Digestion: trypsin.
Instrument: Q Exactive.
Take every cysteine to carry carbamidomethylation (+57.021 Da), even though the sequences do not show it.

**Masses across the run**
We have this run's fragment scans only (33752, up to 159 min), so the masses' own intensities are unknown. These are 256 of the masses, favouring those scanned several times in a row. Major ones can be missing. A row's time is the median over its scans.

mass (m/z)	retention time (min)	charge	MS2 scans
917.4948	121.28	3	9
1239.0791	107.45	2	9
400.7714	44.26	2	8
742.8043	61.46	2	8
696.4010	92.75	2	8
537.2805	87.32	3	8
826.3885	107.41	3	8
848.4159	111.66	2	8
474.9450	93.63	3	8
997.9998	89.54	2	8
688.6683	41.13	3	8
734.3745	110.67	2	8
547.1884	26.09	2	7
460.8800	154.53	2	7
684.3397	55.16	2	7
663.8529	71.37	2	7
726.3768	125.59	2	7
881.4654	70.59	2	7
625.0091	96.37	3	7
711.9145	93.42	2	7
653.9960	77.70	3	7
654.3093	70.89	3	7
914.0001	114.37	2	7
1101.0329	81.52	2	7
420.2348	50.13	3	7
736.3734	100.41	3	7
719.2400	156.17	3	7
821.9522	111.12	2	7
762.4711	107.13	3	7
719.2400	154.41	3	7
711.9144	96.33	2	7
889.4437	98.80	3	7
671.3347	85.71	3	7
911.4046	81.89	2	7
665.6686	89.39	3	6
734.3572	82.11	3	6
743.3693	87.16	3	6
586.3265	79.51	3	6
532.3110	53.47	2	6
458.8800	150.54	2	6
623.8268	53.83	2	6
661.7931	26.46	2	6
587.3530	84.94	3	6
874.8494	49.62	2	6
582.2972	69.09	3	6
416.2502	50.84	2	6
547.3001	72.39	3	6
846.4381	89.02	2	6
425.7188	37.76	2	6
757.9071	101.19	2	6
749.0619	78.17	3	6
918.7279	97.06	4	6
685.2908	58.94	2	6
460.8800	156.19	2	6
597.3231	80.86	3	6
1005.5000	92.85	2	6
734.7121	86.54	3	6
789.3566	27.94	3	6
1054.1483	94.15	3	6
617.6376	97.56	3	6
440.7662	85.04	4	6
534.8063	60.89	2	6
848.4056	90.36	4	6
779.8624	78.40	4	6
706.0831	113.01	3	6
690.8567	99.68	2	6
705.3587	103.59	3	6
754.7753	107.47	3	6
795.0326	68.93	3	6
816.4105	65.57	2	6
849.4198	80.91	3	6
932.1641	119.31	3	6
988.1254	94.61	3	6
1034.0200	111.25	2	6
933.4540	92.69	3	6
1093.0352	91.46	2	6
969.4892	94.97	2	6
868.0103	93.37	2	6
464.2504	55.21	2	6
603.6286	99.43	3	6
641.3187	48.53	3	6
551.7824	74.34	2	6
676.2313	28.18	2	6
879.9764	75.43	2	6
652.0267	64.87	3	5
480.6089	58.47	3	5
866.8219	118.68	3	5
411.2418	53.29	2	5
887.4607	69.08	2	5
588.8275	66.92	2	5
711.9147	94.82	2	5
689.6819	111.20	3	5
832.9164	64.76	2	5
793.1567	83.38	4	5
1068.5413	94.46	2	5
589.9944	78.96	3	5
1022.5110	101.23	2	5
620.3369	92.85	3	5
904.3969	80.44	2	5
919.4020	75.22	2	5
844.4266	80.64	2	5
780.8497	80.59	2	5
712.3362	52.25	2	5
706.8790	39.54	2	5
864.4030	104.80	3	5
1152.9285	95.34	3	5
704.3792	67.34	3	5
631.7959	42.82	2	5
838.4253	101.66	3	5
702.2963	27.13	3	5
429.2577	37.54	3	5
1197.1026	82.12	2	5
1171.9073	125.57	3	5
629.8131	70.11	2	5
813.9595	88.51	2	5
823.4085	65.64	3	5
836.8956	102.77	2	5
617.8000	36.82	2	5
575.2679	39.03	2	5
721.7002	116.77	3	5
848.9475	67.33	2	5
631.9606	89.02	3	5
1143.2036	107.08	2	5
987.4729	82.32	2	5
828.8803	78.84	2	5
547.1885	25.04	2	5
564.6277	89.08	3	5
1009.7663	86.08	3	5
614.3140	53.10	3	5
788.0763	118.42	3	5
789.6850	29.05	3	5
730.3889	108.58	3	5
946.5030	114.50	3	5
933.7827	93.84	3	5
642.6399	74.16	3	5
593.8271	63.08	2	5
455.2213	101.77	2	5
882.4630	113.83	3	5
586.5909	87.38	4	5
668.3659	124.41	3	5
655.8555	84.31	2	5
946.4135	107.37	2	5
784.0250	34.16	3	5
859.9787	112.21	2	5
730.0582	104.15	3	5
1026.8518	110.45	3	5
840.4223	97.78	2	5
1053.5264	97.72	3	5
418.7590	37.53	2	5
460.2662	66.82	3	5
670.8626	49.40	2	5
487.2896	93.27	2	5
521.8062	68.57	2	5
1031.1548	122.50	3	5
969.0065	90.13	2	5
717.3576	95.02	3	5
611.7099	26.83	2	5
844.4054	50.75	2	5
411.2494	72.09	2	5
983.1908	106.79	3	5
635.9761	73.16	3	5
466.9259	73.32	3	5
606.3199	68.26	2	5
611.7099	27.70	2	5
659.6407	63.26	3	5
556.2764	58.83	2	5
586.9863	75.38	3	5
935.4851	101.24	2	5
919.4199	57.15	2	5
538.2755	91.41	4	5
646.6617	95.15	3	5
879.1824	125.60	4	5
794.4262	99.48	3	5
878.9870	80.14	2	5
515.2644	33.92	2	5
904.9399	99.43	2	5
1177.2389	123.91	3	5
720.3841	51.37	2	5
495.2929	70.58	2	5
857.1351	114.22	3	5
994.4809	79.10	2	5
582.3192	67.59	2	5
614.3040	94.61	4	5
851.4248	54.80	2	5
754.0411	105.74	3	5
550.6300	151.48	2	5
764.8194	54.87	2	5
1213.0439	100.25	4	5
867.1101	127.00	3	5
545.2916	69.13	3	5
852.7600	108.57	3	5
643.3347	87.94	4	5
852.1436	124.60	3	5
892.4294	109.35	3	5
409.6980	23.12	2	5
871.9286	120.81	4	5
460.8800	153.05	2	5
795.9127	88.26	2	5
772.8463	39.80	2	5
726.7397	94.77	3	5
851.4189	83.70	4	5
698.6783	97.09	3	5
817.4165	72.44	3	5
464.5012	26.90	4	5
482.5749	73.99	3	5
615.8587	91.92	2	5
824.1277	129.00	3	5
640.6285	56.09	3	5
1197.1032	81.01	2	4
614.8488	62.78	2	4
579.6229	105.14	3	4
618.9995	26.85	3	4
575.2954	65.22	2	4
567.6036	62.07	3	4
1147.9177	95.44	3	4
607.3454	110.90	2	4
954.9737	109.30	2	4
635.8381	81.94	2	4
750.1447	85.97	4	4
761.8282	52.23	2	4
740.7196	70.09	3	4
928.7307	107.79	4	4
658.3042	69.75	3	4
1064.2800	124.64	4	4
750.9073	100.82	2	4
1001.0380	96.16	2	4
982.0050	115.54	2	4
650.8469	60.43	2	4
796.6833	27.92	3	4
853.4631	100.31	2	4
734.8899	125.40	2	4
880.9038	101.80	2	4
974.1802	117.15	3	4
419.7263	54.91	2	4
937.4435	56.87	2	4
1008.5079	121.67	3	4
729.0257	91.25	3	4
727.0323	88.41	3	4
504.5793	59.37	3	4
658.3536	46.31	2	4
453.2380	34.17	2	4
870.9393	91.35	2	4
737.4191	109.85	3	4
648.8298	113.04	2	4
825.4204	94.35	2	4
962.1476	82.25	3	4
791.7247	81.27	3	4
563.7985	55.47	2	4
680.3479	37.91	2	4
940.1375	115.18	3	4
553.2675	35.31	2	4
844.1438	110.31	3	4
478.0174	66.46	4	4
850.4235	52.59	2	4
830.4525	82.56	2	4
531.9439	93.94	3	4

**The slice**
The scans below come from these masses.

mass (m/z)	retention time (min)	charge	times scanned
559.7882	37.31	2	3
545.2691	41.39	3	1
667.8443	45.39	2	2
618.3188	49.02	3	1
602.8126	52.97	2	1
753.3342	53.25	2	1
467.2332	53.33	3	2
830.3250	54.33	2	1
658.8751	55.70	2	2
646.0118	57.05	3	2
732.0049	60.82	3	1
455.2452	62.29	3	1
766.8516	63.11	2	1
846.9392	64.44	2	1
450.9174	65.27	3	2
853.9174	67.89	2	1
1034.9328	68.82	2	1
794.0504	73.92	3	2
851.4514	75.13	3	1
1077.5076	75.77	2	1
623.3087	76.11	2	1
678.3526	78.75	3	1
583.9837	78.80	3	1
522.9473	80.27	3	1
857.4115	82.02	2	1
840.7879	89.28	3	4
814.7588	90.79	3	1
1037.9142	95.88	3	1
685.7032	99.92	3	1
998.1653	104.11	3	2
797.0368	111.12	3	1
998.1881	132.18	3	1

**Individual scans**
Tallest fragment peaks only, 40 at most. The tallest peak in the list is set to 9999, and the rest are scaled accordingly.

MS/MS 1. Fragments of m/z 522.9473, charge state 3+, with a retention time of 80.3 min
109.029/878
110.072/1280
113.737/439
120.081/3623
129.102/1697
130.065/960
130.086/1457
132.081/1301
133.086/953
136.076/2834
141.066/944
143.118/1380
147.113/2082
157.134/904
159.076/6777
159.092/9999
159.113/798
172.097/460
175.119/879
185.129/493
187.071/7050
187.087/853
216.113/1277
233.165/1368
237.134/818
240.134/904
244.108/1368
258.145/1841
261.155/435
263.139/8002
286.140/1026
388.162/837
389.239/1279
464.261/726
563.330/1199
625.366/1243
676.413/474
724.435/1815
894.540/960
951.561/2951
ID: DAVSGWGGIVHVIEK (confidence 99%)
Ion assignments: y1 (147.113) | y3 (389.239) | y5 (625.366) | y6 (724.435) | y8 (894.540) | y9 (951.561) | b2 (187.071) | b3 (286.140) | y1-H2O (129.102) | y1-NH3 (130.086) | a2 (159.076) | a3 (258.145) | int(GW-CO) (216.113) | int(VH) (237.134) | int(GW) (244.108) | int(SGWG) (388.162) | Imm-H (110.072) | Imm-W (159.092)

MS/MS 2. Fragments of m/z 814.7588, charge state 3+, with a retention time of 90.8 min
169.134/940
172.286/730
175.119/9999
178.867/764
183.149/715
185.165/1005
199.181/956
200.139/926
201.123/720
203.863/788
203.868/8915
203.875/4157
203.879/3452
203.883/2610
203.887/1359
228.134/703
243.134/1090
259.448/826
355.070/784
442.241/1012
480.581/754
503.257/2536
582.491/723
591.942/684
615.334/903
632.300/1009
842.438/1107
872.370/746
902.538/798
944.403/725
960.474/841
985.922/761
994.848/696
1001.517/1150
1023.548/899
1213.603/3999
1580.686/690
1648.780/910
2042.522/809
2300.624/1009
ID: RVGEIASELEELRSQLEQAER (confidence 90%)
Ion assignments: y1 (175.119) | y4 (503.257) | y5 (632.300) | y8 (960.474) | y10^2 (615.334) | b4 (442.241) | b8 (842.438) | b11 (1213.603)

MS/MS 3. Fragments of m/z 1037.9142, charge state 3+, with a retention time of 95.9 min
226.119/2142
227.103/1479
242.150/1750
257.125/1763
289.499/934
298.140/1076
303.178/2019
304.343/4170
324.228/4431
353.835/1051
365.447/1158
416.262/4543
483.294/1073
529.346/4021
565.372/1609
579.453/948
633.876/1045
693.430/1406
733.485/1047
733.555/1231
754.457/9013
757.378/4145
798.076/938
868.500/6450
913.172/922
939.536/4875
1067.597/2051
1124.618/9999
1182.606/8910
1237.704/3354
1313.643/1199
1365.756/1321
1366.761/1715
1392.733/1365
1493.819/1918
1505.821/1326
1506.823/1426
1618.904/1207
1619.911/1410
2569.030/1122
ID: RMVQQNPQSLPLLLQQLGQANPQLLQR (confidence 99%)
Ion assignments: y2 (303.178) | y3 (416.262) | y4 (529.346) | y6 (754.457) | y7 (868.500) | y8 (939.536) | y9 (1067.597) | y10 (1124.618) | y11 (1237.704) | y12 (1365.756) | y13 (1493.819) | b6 (757.378) | b10 (1182.606) | b12 (1392.733) | b13 (1505.821) | b14 (1618.904) | int(PQ) (226.119) | int(LQ) (242.150) | int(QQ) (257.125) | int(LPL) (324.228) | int(LLQQ) (483.294) | int(PLLLQ) (565.372) | int(PLLLQQ) (693.430) | y12 iso1 (1366.761) | b13 iso1 (1506.823) | b14 iso1 (1619.911)

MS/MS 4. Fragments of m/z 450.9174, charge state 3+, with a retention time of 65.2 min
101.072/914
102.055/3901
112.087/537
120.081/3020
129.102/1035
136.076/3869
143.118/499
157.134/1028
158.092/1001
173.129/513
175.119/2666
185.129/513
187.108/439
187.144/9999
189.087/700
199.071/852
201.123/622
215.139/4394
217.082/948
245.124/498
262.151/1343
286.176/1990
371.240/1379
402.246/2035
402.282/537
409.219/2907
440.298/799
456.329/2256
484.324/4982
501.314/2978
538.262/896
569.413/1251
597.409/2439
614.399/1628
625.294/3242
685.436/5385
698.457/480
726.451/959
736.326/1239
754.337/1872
ID: RLTILESEFSR (confidence 99%)
Ion assignments: y1 (175.119) | y2 (262.151) | y3 (409.219) | y4 (538.262) | y5 (625.294) | y6 (754.337) | b3 (371.240) | b4 (484.324) | b5 (597.409) | b6 (726.451) | y1-NH3 (158.092) | y2-NH3 (245.124) | y6-H2O (736.326) | a4 (456.329) | a5 (569.413) | a6 (698.457) | Imm-E (102.055) | Imm-R-NH3 (112.087) | Imm-F (120.081)

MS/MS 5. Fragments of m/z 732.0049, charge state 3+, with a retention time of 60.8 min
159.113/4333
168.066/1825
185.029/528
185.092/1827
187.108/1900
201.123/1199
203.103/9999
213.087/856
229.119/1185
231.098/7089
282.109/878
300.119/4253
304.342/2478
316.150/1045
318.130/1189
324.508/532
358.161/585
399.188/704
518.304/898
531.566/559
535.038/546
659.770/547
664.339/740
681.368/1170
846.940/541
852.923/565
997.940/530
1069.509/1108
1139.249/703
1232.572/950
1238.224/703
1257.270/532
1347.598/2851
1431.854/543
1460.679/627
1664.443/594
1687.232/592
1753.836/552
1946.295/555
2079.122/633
ID: TESVETSIDYCDIYSQRK (confidence 90%)
Ion assignments: y4 (518.304) | y5 (681.368) | y8 (1069.509) | y9 (1232.572) | y10 (1347.598) | y11 (1460.679) | b2 (231.098) | b3 (318.130) | y5-NH3 (664.339) | b2-H2O (213.087) | b3-H2O (300.119) | b4-H2O (399.188) | a2 (203.103) | int(SV-CO) (159.113) | int(SV) (187.108) | int(SI) (201.123) | int(VE) (229.119) | int(ESV) (316.150)

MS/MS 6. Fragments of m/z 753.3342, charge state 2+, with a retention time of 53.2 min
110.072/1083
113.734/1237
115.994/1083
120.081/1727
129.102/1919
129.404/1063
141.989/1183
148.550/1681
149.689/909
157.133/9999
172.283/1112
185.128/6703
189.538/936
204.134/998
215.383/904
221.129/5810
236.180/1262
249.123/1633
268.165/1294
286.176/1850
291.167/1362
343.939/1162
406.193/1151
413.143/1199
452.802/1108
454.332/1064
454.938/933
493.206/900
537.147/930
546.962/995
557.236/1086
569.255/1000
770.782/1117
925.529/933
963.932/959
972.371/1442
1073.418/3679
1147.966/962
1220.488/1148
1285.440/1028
ID: AITFTCENYDSGK (confidence 99%)
Ion assignments: y2 (204.134) | y3 (291.167) | y4 (406.193) | y5 (569.255) | y8 (972.371) | y9 (1073.418) | y10 (1220.488) | b2 (185.128) | b3 (286.176) | y1-H2O (129.102) | b3-H2O (268.165) | a2 (157.133) | int(TF-CO) (221.129) | int(TF) (249.123) | Imm-F (120.081)

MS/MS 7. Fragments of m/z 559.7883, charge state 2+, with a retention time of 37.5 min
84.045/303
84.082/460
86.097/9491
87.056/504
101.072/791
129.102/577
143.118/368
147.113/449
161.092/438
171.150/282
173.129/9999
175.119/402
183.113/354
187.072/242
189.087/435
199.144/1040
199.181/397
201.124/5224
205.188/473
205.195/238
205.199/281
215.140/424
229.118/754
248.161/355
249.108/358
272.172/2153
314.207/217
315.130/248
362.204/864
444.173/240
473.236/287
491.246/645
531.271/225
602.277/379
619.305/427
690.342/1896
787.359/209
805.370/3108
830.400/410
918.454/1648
ID: SLIDAQENTK (confidence 99%)
Ion assignments: y1 (147.113) | y2 (248.161) | y3 (362.204) | y4 (491.246) | y5 (619.305) | y6 (690.342) | y7 (805.370) | y8 (918.454) | b2 (201.124) | b3 (314.207) | y1-H2O (129.102) | y4-H2O (473.236) | y5-NH3 (602.277) | y7-H2O (787.359) | b2-H2O (183.113) | a2 (173.129) | int(DA) (187.072) | int(ID) (229.118) | int(DAQ) (315.130) | int(DAQE) (444.173) | Imm-E-H2O (84.045) | Imm-K-NH3 (84.082) | Imm-L/I (86.097) | Imm-N (87.056) | Imm-Q (101.072)

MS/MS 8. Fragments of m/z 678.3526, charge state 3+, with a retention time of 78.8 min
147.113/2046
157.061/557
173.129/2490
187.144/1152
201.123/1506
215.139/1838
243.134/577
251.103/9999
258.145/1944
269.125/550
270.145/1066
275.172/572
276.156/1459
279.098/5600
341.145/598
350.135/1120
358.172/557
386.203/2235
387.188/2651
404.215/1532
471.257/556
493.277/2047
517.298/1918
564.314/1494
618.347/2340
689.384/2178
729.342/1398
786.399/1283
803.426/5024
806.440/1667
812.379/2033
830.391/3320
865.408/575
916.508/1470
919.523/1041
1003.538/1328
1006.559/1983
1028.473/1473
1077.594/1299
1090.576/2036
ID: NDKLEETISSLNATIQEK (confidence 99%)
Ion assignments: y1 (147.113) | y2 (276.156) | y3 (404.215) | y4 (517.298) | y5 (618.347) | y6 (689.384) | y7 (803.426) | y8 (916.508) | y9 (1003.538) | y10 (1090.576) | b3 (358.172) | b4 (471.257) | b6 (729.342) | b7 (830.391) | y2-H2O (258.145) | y3-H2O (386.203) | y3-NH3 (387.188) | y7-NH3 (786.399) | b3-NH3 (341.145) | b7-H2O (812.379) | int(IS-CO) (173.129) | int(TI-CO) (187.144) | int(IS) (201.123) | int(TI) (215.139) | int(LE) (243.134)
Looks chimeric with: DYASLELAFAQK (2+, m/z 678.35): y2 (275.172) | b2 (279.098) | b3 (350.135) | y4 (493.277) | y5 (564.314) | y7 (806.440) | y8 (919.523) | y9 (1006.559) | y10 (1077.594)

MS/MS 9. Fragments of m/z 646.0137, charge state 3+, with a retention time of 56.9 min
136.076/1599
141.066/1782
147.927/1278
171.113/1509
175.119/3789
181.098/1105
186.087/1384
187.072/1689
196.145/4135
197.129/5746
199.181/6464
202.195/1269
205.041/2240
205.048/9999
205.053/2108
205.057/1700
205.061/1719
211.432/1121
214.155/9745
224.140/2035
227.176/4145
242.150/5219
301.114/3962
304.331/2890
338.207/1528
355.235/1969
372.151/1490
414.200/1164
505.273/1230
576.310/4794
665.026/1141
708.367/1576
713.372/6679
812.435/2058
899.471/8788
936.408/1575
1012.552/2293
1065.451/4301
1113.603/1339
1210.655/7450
ID: QLLGENAPTISVHAQTTR (confidence 99%)
Ion assignments: y1 (175.119) | y4 (505.273) | y5 (576.310) | y6 (713.372) | y7 (812.435) | y8 (899.471) | y9 (1012.552) | y10 (1113.603) | y11 (1210.655) | b2 (242.150) | b3 (355.235) | b2-H2O (224.140) | b3-NH3 (338.207) | b7-H2O (708.367) | a2 (214.155) | int(LG) (171.113) | int(NA) (186.087) | int(GE) (187.072) | int(LL-CO) (199.181) | int(LL) (227.176) | int(GEN) (301.114) | int(GENA) (372.151) | int(LGEN) (414.200)

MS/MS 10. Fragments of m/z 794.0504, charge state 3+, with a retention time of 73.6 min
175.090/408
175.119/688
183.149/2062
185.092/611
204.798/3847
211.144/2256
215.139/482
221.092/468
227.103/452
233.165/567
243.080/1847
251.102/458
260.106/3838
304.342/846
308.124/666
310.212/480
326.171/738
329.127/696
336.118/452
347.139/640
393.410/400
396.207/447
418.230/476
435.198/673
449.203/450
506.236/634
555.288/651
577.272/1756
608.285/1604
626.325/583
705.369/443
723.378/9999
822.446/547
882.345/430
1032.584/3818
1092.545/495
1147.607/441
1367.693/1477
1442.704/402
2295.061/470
ID: MQSYGMTTIGYDPLVPAHEAAK (confidence 90%)
Ion assignments: y4 (418.230) | y5 (555.288) | y6 (626.325) | y7 (723.378) | y8 (822.446) | y10 (1032.584) | y11 (1147.607) | y13 (1367.693) | b2 (260.106) | b3 (347.139) | y7-H2O (705.369) | b2-NH3 (243.080) | b3-H2O (329.127) | b8-H2O (882.345) | int(PL-CO) (183.149) | int(PL) (211.144) | int(TI) (215.139) | int(YG) (221.092) | int(SY) (251.102) | int(SYG) (308.124) | int(PLV) (310.212) | int(DPL) (326.171) | int(GYD) (336.118) | int(PAHE) (435.198) | int(IGYD) (449.203) | int(PAHEA) (506.236) | int(PAHEAA) (577.272)

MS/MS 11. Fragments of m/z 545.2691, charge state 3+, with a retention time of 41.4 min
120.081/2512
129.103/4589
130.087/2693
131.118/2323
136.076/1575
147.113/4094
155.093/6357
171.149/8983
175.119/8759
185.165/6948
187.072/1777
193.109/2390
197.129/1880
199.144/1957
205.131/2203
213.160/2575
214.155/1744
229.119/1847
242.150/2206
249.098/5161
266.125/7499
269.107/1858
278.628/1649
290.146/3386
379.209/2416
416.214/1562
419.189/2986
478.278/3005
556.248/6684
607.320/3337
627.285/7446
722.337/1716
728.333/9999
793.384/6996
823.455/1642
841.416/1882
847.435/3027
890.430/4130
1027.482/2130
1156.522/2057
ID: HQLVEADITAHEDR (confidence 99%)
Ion assignments: y1 (175.119) | y2 (290.146) | y3 (419.189) | y4 (556.248) | y4^2 (278.628) | y5 (627.285) | y6 (728.333) | y7 (841.416) | y9 (1027.482) | y10 (1156.522) | b2 (266.125) | b3 (379.209) | b4 (478.278) | b5 (607.320) | b7 (793.384) | b2-NH3 (249.098) | int(LV-CO) (185.165) | int(AD) (187.072) | int(LV) (213.160) | int(QL-CO) (214.155) | int(VE) (229.119) | int(QL) (242.150)

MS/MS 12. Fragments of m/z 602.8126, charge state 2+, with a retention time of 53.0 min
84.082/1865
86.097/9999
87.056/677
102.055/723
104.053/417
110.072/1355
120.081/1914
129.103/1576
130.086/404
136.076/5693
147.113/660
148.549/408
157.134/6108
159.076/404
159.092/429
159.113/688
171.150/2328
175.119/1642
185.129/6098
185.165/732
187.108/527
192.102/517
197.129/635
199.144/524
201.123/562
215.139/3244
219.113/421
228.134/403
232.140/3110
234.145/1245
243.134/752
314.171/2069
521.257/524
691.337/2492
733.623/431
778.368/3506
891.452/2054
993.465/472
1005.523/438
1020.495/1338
ID: ALELSGSSIDGR (confidence 99%)
Ion assignments: y1 (175.119) | y2 (232.140) | y7 (691.337) | y8 (778.368) | y9 (891.452) | y10 (1020.495) | b2 (185.129) | b3 (314.171) | a2 (157.134) | int(LS) (201.123) | int(LE-CO) (215.139) | int(LE) (243.134) | Imm-L/I (86.097) | Imm-E (102.055)

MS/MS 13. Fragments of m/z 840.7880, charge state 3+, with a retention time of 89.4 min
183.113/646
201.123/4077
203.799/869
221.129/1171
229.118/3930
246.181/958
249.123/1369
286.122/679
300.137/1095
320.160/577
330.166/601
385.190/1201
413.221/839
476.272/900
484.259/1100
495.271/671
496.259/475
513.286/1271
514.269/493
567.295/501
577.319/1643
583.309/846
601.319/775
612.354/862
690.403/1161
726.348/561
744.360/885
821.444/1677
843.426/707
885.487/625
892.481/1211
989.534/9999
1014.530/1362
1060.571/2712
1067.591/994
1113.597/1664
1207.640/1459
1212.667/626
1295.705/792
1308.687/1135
ID: VETGTLKPGMVVTFAPAMLTTEVK (confidence 99%)
Ion assignments: y2 (246.181) | y4 (476.272) | y5 (577.319) | y6 (690.403) | y7 (821.444) | y8 (892.481) | y9 (989.534) | y9^2 (495.271) | y10 (1060.571) | y11 (1207.640) | y12 (1308.687) | y20^2 (1067.591) | b2 (229.118) | b3 (330.166) | b6 (601.319) | b10 (1014.530) | b11 (1113.597) | b12 (1212.667) | b6-H2O (583.309) | b13-H2O (1295.705) | a2 (201.123) | int(TF-CO) (221.129) | int(TF) (249.123) | int(PGM) (286.122) | int(PAM) (300.137) | int(TFA) (320.160) | int(PGMV) (385.190) | int(PAML) (413.221) | int(PGMVV) (484.259) | int(PAMLT) (514.269)

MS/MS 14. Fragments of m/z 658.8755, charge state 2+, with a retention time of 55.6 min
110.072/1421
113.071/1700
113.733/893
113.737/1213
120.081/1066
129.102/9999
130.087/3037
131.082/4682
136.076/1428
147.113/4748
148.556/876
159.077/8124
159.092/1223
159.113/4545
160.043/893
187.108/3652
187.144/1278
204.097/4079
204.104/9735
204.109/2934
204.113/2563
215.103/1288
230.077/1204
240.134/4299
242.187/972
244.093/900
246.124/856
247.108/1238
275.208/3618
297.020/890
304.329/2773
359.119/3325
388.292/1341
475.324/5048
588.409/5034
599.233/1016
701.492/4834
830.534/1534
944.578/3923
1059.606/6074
ID: ASVDNEILSLKK (confidence 99%)
Ion assignments: y1 (147.113) | y2 (275.208) | y3 (388.292) | y4 (475.324) | y5 (588.409) | y6 (701.492) | y7 (830.534) | y8 (944.578) | y9 (1059.606) | b2 (159.077) | y1-H2O (129.102) | y1-NH3 (130.087) | b3-H2O (240.134) | b6-NH3 (599.233) | a2 (131.082) | int(SV-CO) (159.113) | int(SV) (187.108) | int(VD) (215.103) | int(DN) (230.077) | int(LK) (242.187) | int(NE) (244.093) | int(DNE) (359.119)

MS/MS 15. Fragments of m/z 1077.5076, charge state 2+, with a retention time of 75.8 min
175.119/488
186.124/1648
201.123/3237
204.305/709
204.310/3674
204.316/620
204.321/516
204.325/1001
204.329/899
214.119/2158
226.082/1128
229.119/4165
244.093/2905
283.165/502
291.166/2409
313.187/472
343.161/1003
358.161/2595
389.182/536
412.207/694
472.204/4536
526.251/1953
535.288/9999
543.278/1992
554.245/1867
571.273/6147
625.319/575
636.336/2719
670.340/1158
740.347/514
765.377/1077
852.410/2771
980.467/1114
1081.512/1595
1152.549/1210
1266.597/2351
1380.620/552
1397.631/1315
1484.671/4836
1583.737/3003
ID: DLENVVSMNATQSETPFGSK (confidence 99%)
Ion assignments: y3 (291.166) | y5 (535.288) | y6 (636.336) | y7 (765.377) | y8 (852.410) | y9 (980.467) | y10 (1081.512) | y11 (1152.549) | y12 (1266.597) | y13 (1397.631) | y14 (1484.671) | y15 (1583.737) | b2 (229.119) | b3 (358.161) | b4 (472.204) | b5 (571.273) | b6 (670.340) | y13-NH3 (1380.620) | b5-NH3 (554.245) | b7-NH3 (740.347) | a2 (201.123) | a5 (543.278) | int(NV-CO) (186.124) | int(NV) (214.119) | int(EN-H2O) (226.082) | int(EN) (244.093) | int(NVV) (313.187) | int(ENV) (343.161) | int(PFGS) (389.182)

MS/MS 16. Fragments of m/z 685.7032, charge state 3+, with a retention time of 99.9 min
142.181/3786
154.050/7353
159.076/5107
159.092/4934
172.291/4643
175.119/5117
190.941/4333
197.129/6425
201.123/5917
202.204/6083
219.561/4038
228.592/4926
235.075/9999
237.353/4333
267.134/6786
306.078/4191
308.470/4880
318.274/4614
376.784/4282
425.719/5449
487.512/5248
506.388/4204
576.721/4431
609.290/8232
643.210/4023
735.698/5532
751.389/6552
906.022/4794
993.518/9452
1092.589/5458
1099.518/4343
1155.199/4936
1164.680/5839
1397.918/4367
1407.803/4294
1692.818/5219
ID: RWEHLQLVLEVMQFAR (confidence 90%)
Ion assignments: y1 (175.119) | y6 (751.389) | y8 (993.518) | y9 (1092.589) | b4 (609.290) | b6^2 (425.719) | Imm-W (159.092)

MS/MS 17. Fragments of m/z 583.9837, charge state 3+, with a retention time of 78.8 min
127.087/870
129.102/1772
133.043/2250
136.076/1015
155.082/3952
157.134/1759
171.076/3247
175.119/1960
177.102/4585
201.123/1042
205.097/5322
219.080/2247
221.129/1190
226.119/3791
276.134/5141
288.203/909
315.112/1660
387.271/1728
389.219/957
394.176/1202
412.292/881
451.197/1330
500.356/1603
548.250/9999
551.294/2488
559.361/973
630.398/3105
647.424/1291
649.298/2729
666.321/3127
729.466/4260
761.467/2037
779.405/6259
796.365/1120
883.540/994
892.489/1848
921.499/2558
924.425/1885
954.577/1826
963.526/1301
ID: KGILFAVPGAFTPGCSK (confidence 99%)
Ion assignments: y3 (394.176) | y4 (451.197) | y5 (548.250) | y6 (649.298) | y7 (796.365) | y9 (924.425) | b4 (412.292) | b5 (559.361) | b6 (630.398) | b7 (729.466) | b9 (883.540) | b10 (954.577) | y1-H2O (129.102) | int(PGA) (226.119) | int(GAF) (276.134) | int(PGC) (315.112) | Imm-C(cam) (133.043)

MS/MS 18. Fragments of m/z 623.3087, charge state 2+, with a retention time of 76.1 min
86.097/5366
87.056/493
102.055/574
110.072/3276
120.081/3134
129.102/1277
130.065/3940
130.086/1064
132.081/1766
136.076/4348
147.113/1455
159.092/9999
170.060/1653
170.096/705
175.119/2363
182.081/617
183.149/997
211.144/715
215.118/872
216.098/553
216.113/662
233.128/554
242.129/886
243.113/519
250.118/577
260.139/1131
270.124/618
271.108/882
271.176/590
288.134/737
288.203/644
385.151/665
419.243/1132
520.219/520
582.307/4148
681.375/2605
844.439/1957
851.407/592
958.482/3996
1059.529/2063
ID: WTNYVYMIR (confidence 99%)
Ion assignments: y1 (175.119) | y2 (288.203) | y3 (419.243) | y4 (582.307) | y5 (681.375) | y6 (844.439) | y7 (958.482) | y8 (1059.529) | b2 (288.134) | y2-NH3 (271.176) | b2-H2O (270.124) | b3-NH3 (385.151) | a2 (260.139) | int(TN) (216.098) | Imm-L/I (86.097) | Imm-N (87.056) | Imm-Y (136.076) | Imm-W (159.092)

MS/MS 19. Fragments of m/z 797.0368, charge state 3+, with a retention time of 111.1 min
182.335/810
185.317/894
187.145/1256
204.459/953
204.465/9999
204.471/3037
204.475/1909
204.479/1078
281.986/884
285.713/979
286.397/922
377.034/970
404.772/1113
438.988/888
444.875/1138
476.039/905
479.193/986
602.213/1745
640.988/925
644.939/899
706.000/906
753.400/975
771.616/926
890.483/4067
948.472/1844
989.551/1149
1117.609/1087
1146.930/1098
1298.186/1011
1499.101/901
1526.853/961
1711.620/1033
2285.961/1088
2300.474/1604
ID: no peptide assigned

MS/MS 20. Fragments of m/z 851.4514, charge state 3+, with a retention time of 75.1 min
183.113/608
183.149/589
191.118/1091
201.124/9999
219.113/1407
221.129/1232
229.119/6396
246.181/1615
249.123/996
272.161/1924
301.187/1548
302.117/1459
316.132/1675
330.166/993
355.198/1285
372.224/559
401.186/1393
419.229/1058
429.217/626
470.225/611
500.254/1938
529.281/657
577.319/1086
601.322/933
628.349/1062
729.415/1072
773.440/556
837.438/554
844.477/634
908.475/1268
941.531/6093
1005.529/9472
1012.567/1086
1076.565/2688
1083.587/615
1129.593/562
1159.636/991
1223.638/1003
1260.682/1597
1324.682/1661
Relative to scan 13, the neutral mass is about 31.99 Da heavier. Shared peaks include that scan's b2, b3, b6, y2 and y5. Shifted by that mass, divided by the ion's charge: scan 13's y20^2 to 1083.587.
ID: VETGTLKPGM[+15.9949]VVTFAPAM[+15.9949]LTTEVK (confidence 98%)
Ion assignments: y2 (246.181) | y5 (577.319) | y7 (837.438) | y8 (908.475) | y9 (1005.529) | y10 (1076.565) | y11 (1223.638) | y12 (1324.682) | y20^2 (1083.587) | b2 (229.119) | b3 (330.166) | b6 (601.322) | b7 (729.415) | b11 (1129.593) | y7-CH4SO (773.440) | y8-CH4SO (844.477) | y9-CH4SO (941.531) | y10-CH4SO (1012.567) | y11-CH4SO (1159.636) | y12-CH4SO (1260.682) | b5-H2O (470.225) | a2 (201.124) | int(FA-CO) (191.118) | int(FA) (219.113) | int(TF-CO) (221.129) | int(TF) (249.123) | int(GTL) (272.161) | int(PGM[+15.9949]) (302.117) | int(PAM[+15.9949]) (316.132) | int(PGM[+15.9949]V) (401.186) | int(VTFA) (419.229) | int(PAM[+15.9949]L) (429.217) | int(PGM[+15.9949]VV) (500.254)

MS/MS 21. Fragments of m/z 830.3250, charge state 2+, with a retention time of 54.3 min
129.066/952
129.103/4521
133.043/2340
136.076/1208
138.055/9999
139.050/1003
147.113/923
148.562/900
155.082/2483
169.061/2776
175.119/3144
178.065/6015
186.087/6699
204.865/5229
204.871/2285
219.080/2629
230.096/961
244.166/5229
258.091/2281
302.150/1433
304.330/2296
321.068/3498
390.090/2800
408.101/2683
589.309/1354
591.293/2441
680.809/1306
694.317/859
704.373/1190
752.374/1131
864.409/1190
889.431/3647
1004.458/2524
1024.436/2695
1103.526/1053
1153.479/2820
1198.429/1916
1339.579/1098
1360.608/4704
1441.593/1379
ID: CCSVECCLGNCIK (confidence 99%)
Ion assignments: y1 (147.113) | y5 (591.293) | y6 (704.373) | y7 (864.409) | y8 (1024.436) | y9 (1153.479) | y11 (1339.579) | b2 (321.068) | b3 (408.101) | y1-H2O (129.103) | b3-H2O (390.090) | a1 (133.043)

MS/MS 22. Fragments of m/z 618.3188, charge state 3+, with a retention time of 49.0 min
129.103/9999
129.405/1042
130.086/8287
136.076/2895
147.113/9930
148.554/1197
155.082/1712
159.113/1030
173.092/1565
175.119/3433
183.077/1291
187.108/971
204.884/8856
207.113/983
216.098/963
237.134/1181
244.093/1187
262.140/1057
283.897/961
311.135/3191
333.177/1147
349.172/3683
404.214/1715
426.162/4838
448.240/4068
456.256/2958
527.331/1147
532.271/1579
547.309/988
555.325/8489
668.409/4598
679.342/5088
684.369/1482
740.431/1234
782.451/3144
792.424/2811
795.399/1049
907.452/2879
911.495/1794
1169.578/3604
ID: IRDAVLNEEEHVVSDK (confidence 99%)
Ion assignments: y1 (147.113) | y2 (262.140) | y3 (349.172) | y4 (448.240) | y5 (547.309) | y6 (684.369) | b4 (456.256) | b5 (555.325) | b6 (668.409) | b7 (782.451) | b8 (911.495) | b10 (1169.578) | y1-H2O (129.103) | y1-NH3 (130.086) | y7-H2O (795.399) | a5 (527.331) | int(VS-CO) (159.113) | int(VS) (187.108) | int(NE-CO) (216.098) | int(HV) (237.134) | int(NE) (244.093)

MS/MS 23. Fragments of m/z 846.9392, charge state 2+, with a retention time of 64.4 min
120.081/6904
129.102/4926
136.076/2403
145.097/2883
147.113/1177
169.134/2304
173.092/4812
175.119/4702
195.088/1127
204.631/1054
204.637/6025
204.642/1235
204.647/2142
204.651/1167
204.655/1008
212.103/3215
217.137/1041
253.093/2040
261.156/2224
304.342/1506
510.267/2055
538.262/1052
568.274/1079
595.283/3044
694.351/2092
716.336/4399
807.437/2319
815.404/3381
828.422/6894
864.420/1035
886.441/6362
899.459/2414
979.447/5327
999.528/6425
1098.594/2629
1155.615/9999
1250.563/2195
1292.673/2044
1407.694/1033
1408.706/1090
ID: TALDHGVLAVGYGTYR (confidence 99%)
Ion assignments: y1 (175.119) | y6 (716.336) | y7 (815.404) | y8 (886.441) | y9 (999.528) | y10 (1098.594) | y11 (1155.615) | y12 (1292.673) | y13 (1407.694) | b2 (173.092) | b5 (538.262) | b6 (595.283) | b7 (694.351) | b8 (807.437) | a2 (145.097) | a5 (510.267) | int(HG) (195.088) | int(DH) (253.093) | Imm-Y (136.076) | y13 iso1 (1408.706)

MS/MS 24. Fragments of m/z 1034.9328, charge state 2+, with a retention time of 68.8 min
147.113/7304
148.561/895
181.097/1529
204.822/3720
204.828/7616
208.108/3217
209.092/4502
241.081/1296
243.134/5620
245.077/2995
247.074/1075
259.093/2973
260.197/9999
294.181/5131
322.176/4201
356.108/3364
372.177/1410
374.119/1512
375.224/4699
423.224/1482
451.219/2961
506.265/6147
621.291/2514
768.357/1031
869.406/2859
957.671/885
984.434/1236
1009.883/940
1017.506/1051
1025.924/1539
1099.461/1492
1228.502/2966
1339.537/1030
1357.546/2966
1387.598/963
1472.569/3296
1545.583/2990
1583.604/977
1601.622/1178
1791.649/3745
ID: QPIEEDEEDDTFDMDIK (confidence 99%)
Ion assignments: y1 (147.113) | y2 (260.197) | y3 (375.224) | y4 (506.265) | y5 (621.291) | y6 (768.357) | y7 (869.406) | y8 (984.434) | y9 (1099.461) | y10 (1228.502) | y11 (1357.546) | y12 (1472.569) | y13 (1601.622) | y11-H2O (1339.537) | y13-H2O (1583.604) | b2-H2O (208.108) | b2-NH3 (209.092) | b3-NH3 (322.176) | b4-NH3 (451.219) | b13-H2O (1545.583) | b15-H2O (1791.649) | parent-H2O^2 (1025.924) | int(EE-H2O) (241.081) | int(IE) (243.134) | int(ED) (245.077) | int(DM) (247.074) | int(EE) (259.093) | int(EED-H2O) (356.108) | int(IEE) (372.177) | int(EED) (374.119)

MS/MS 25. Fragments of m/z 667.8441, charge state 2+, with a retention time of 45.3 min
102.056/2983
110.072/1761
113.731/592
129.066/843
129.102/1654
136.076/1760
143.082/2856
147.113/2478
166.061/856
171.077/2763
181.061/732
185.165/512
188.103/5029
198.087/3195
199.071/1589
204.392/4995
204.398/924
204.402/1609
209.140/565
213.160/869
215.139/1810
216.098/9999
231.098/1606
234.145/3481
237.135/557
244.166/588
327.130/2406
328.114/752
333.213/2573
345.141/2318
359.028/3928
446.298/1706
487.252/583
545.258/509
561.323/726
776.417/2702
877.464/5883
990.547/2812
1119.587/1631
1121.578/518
ID: NTELTSQDIVSK (confidence 99%)
Ion assignments: y1 (147.113) | y2 (234.145) | y3 (333.213) | y4 (446.298) | y5 (561.323) | y7 (776.417) | y8 (877.464) | y9 (990.547) | y10 (1119.587) | b2 (216.098) | b3 (345.141) | y1-H2O (129.102) | b2-H2O (198.087) | b2-NH3 (199.071) | b3-H2O (327.130) | b3-NH3 (328.114) | a2 (188.103) | int(IV-CO) (185.165) | int(IV) (213.160) | int(LT) (215.139) | int(TE) (231.098) | Imm-E (102.056)

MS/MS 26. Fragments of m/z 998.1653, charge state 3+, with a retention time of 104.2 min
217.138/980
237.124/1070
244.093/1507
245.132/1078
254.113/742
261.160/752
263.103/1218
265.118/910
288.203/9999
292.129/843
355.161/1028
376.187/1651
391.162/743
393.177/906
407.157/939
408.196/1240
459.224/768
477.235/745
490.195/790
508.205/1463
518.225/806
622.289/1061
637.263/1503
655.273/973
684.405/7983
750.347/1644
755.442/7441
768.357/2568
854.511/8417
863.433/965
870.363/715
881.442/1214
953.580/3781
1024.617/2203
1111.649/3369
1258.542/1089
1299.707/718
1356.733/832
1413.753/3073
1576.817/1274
ID: TYQDFLIPSSTYYGGGMSAVVAPIADIR (confidence 99%)
Ion assignments: y2 (288.203) | y6 (684.405) | y7 (755.442) | y8 (854.511) | y9 (953.580) | y10 (1024.617) | y11 (1111.649) | y13 (1299.707) | y14 (1356.733) | y15 (1413.753) | y16 (1576.817) | b2 (265.118) | b3 (393.177) | b4 (508.205) | b5 (655.273) | b6 (768.357) | b7 (881.442) | b4-H2O (490.195) | b5-H2O (637.263) | b6-H2O (750.347) | b7-H2O (863.433) | a2 (237.124) | int(QD) (244.093) | int(FL) (261.160) | int(DF) (263.103) | int(YQ) (292.129) | int(DFL) (376.187) | int(QDF) (391.162) | int(YQD) (407.157)

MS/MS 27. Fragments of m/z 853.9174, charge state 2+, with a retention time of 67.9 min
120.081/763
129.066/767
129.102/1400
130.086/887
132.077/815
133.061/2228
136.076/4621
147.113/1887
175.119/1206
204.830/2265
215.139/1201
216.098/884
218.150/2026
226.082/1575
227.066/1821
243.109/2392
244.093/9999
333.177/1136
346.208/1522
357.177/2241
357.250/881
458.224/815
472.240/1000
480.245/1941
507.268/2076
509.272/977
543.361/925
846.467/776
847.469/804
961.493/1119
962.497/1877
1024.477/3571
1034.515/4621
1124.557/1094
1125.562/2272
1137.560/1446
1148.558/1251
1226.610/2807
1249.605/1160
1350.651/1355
ID: N[+0.9840]QLTTNPENTIFDAK (confidence 75%) or NQ[+0.9840]LTTNPENTIFDAK (confidence 20%)
Ion assignments (top candidate): y1 (147.113) | y2 (218.150) | y3 (333.177) | y4 (480.245) | y9 (1034.515) | y10 (1148.558) | y11 (1249.605) | y12 (1350.651) | b2 (244.093) | b3 (357.177) | b4 (458.224) | y1-H2O (129.102) | y1-NH3 (130.086) | b2-H2O (226.082) | b2-NH3 (227.066) | a2 (216.098) | int(LT) (215.139) | Imm-F (120.081)

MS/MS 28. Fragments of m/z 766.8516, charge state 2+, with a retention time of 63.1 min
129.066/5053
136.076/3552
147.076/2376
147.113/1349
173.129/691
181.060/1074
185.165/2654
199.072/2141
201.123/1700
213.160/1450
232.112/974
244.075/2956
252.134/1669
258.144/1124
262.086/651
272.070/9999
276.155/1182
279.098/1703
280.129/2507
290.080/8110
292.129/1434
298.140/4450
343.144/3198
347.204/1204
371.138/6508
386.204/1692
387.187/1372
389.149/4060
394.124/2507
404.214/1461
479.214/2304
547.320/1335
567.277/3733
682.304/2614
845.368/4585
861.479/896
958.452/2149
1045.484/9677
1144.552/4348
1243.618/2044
ID: ECVVSLYDYQEK (confidence 99%)
Ion assignments: y1 (147.113) | y2 (276.155) | y3 (404.214) | y4 (567.277) | y5 (682.304) | y6 (845.368) | y7 (958.452) | y8 (1045.484) | y9 (1144.552) | y10 (1243.618) | b2 (290.080) | b3 (389.149) | y2-H2O (258.144) | y3-H2O (386.204) | y3-NH3 (387.187) | b2-H2O (272.070) | b3-H2O (371.138) | a2 (262.086) | int(SL-CO) (173.129) | int(SL) (201.123) | int(YD) (279.098) | int(YQ) (292.129) | int(SLYD) (479.214) | Imm-Y (136.076)

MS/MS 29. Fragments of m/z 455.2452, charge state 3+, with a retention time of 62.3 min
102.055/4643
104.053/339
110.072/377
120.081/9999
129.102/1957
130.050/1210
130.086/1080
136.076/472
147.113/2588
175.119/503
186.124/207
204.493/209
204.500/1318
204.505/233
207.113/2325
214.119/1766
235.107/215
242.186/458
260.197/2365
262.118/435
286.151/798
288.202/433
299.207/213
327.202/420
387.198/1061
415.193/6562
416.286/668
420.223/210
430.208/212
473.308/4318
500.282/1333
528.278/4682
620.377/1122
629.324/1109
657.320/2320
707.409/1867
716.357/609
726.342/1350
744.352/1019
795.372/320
ID: REELESFGGVLK (confidence 99%)
Ion assignments: y1 (147.113) | y2 (260.197) | y4 (416.286) | y5 (473.308) | y6 (620.377) | y7 (707.409) | b2 (286.151) | b3 (415.193) | b4 (528.278) | b5 (657.320) | b6 (744.352) | y1-H2O (129.102) | y1-NH3 (130.086) | y2-H2O (242.186) | b6-H2O (726.342) | a3 (387.198) | a4 (500.282) | a5 (629.324) | a6 (716.357) | int(SF-CO) (207.113) | int(GGV) (214.119) | int(SF) (235.107) | int(FGG) (262.118) | int(GGVL) (327.202) | Imm-E (102.055) | Imm-F (120.081)

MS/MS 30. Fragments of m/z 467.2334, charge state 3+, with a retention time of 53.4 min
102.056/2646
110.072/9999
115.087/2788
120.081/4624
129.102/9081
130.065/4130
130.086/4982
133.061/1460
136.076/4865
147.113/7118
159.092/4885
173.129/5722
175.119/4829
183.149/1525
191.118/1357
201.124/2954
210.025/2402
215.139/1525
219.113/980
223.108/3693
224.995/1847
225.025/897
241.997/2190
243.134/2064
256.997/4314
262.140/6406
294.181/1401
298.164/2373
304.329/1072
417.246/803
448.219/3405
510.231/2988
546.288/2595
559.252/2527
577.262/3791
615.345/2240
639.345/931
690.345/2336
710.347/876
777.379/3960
ID: HKDELSLEWDK (confidence 99%)
Ion assignments: y1 (147.113) | y2 (262.140) | y3 (448.219) | y4 (577.262) | y5 (690.345) | y6 (777.379) | b4 (510.231) | b6 (710.347) | y1-H2O (129.102) | y1-NH3 (130.086) | y4-H2O (559.252) | int(LS-CO) (173.129) | int(LS) (201.124) | int(EL-CO) (215.139) | int(EL) (243.134) | Imm-E (102.056) | Imm-H (110.072) | Imm-W (159.092)

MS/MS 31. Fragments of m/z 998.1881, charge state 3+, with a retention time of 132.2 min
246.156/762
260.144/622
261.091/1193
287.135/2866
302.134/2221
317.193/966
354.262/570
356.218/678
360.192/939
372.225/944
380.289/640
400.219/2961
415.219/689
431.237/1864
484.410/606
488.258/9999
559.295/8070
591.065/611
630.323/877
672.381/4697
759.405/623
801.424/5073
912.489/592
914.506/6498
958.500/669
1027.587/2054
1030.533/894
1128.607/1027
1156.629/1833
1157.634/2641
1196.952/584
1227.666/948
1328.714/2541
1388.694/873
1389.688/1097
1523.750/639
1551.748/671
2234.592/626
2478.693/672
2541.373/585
ID: IASGAPVYQAAVMEYLTAEILELAGNAAR (confidence 99%)
Ion assignments: y2 (246.156) | y3 (317.193) | y4 (431.237) | y5 (488.258) | y6 (559.295) | y7 (672.381) | y8 (801.424) | y9 (914.506) | y10 (1027.587) | y11 (1156.629) | y12 (1227.666) | y13 (1328.714) | b5 (400.219) | b8 (759.405) | b10 (958.500) | b12 (1128.607) | b14 (1388.694) | b15 (1551.748) | a5 (372.225) | a15 (1523.750) | int(ME) (261.091) | int(ASGA) (287.135) | int(TAE) (302.134) | int(EIL) (356.218) | int(PVY) (360.192) | int(LTAE) (415.219) | int(PVYQAA) (630.323) | b14 iso1 (1389.688)

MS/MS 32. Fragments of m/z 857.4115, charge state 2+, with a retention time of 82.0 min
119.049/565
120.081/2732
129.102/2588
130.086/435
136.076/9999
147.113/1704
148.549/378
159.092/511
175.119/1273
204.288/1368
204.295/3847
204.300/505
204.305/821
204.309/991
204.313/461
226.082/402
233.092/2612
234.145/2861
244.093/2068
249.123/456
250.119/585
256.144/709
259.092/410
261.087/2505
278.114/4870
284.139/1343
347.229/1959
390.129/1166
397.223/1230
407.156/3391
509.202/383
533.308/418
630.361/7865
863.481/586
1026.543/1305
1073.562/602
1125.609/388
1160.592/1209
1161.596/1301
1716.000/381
ID: YNEFSSNLEPWLSK (confidence 99%)
Ion assignments: y1 (147.113) | y2 (234.145) | y3 (347.229) | y4 (533.308) | y5 (630.361) | y9 (1073.562) | y10 (1160.592) | b2 (278.114) | b3 (407.156) | y1-H2O (129.102) | y1-NH3 (130.086) | b2-NH3 (261.087) | b3-NH3 (390.129) | a2 (250.119) | int(NE-H2O) (226.082) | int(NE) (244.093) | int(PW-CO) (256.144) | int(PW) (284.139) | int(PWL) (397.223) | Imm-F (120.081) | Imm-Y (136.076) | Imm-W (159.092) | y10 iso1 (1161.596)

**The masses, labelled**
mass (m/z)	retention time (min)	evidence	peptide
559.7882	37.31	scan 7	SLIDAQENTK
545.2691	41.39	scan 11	HQLVEADITAHEDR
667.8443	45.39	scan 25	NTELTSQDIVSK
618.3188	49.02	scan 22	IRDAVLNEEEHVVSDK
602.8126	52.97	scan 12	ALELSGSSIDGR
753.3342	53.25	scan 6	AITFTCENYDSGK
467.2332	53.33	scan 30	HKDELSLEWDK
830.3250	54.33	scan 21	CCSVECCLGNCIK
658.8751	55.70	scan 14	ASVDNEILSLKK
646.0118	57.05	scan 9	QLLGENAPTISVHAQTTR
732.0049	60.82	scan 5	TESVETSIDYCDIYSQRK
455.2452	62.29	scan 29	REELESFGGVLK
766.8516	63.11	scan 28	ECVVSLYDYQEK
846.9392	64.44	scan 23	TALDHGVLAVGYGTYR
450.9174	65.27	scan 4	RLTILESEFSR
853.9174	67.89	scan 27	N[+0.9840]QLTTNPENTIFDAK (site uncertain)
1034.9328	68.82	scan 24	QPIEEDEEDDTFDMDIK
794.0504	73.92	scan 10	MQSYGMTTIGYDPLVPAHEAAK
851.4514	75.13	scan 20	VETGTLKPGM[+15.9949]VVTFAPAM[+15.9949]LTTEVK
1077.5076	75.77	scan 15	DLENVVSMNATQSETPFGSK
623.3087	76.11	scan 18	WTNYVYMIR
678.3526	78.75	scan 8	NDKLEETISSLNATIQEK
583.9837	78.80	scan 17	KGILFAVPGAFTPGCSK
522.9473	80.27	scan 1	DAVSGWGGIVHVIEK
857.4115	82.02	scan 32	YNEFSSNLEPWLSK
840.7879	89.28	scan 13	VETGTLKPGMVVTFAPAMLTTEVK
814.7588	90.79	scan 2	RVGEIASELEELRSQLEQAER
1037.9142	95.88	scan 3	RMVQQNPQSLPLLLQQLGQANPQLLQR
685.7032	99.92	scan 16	RWEHLQLVLEVMQFAR
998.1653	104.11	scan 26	TYQDFLIPSSTYYGGGMSAVVAPIADIR
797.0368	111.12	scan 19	unknown
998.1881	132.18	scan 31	IASGAPVYQAAVMEYLTAEILELAGNAAR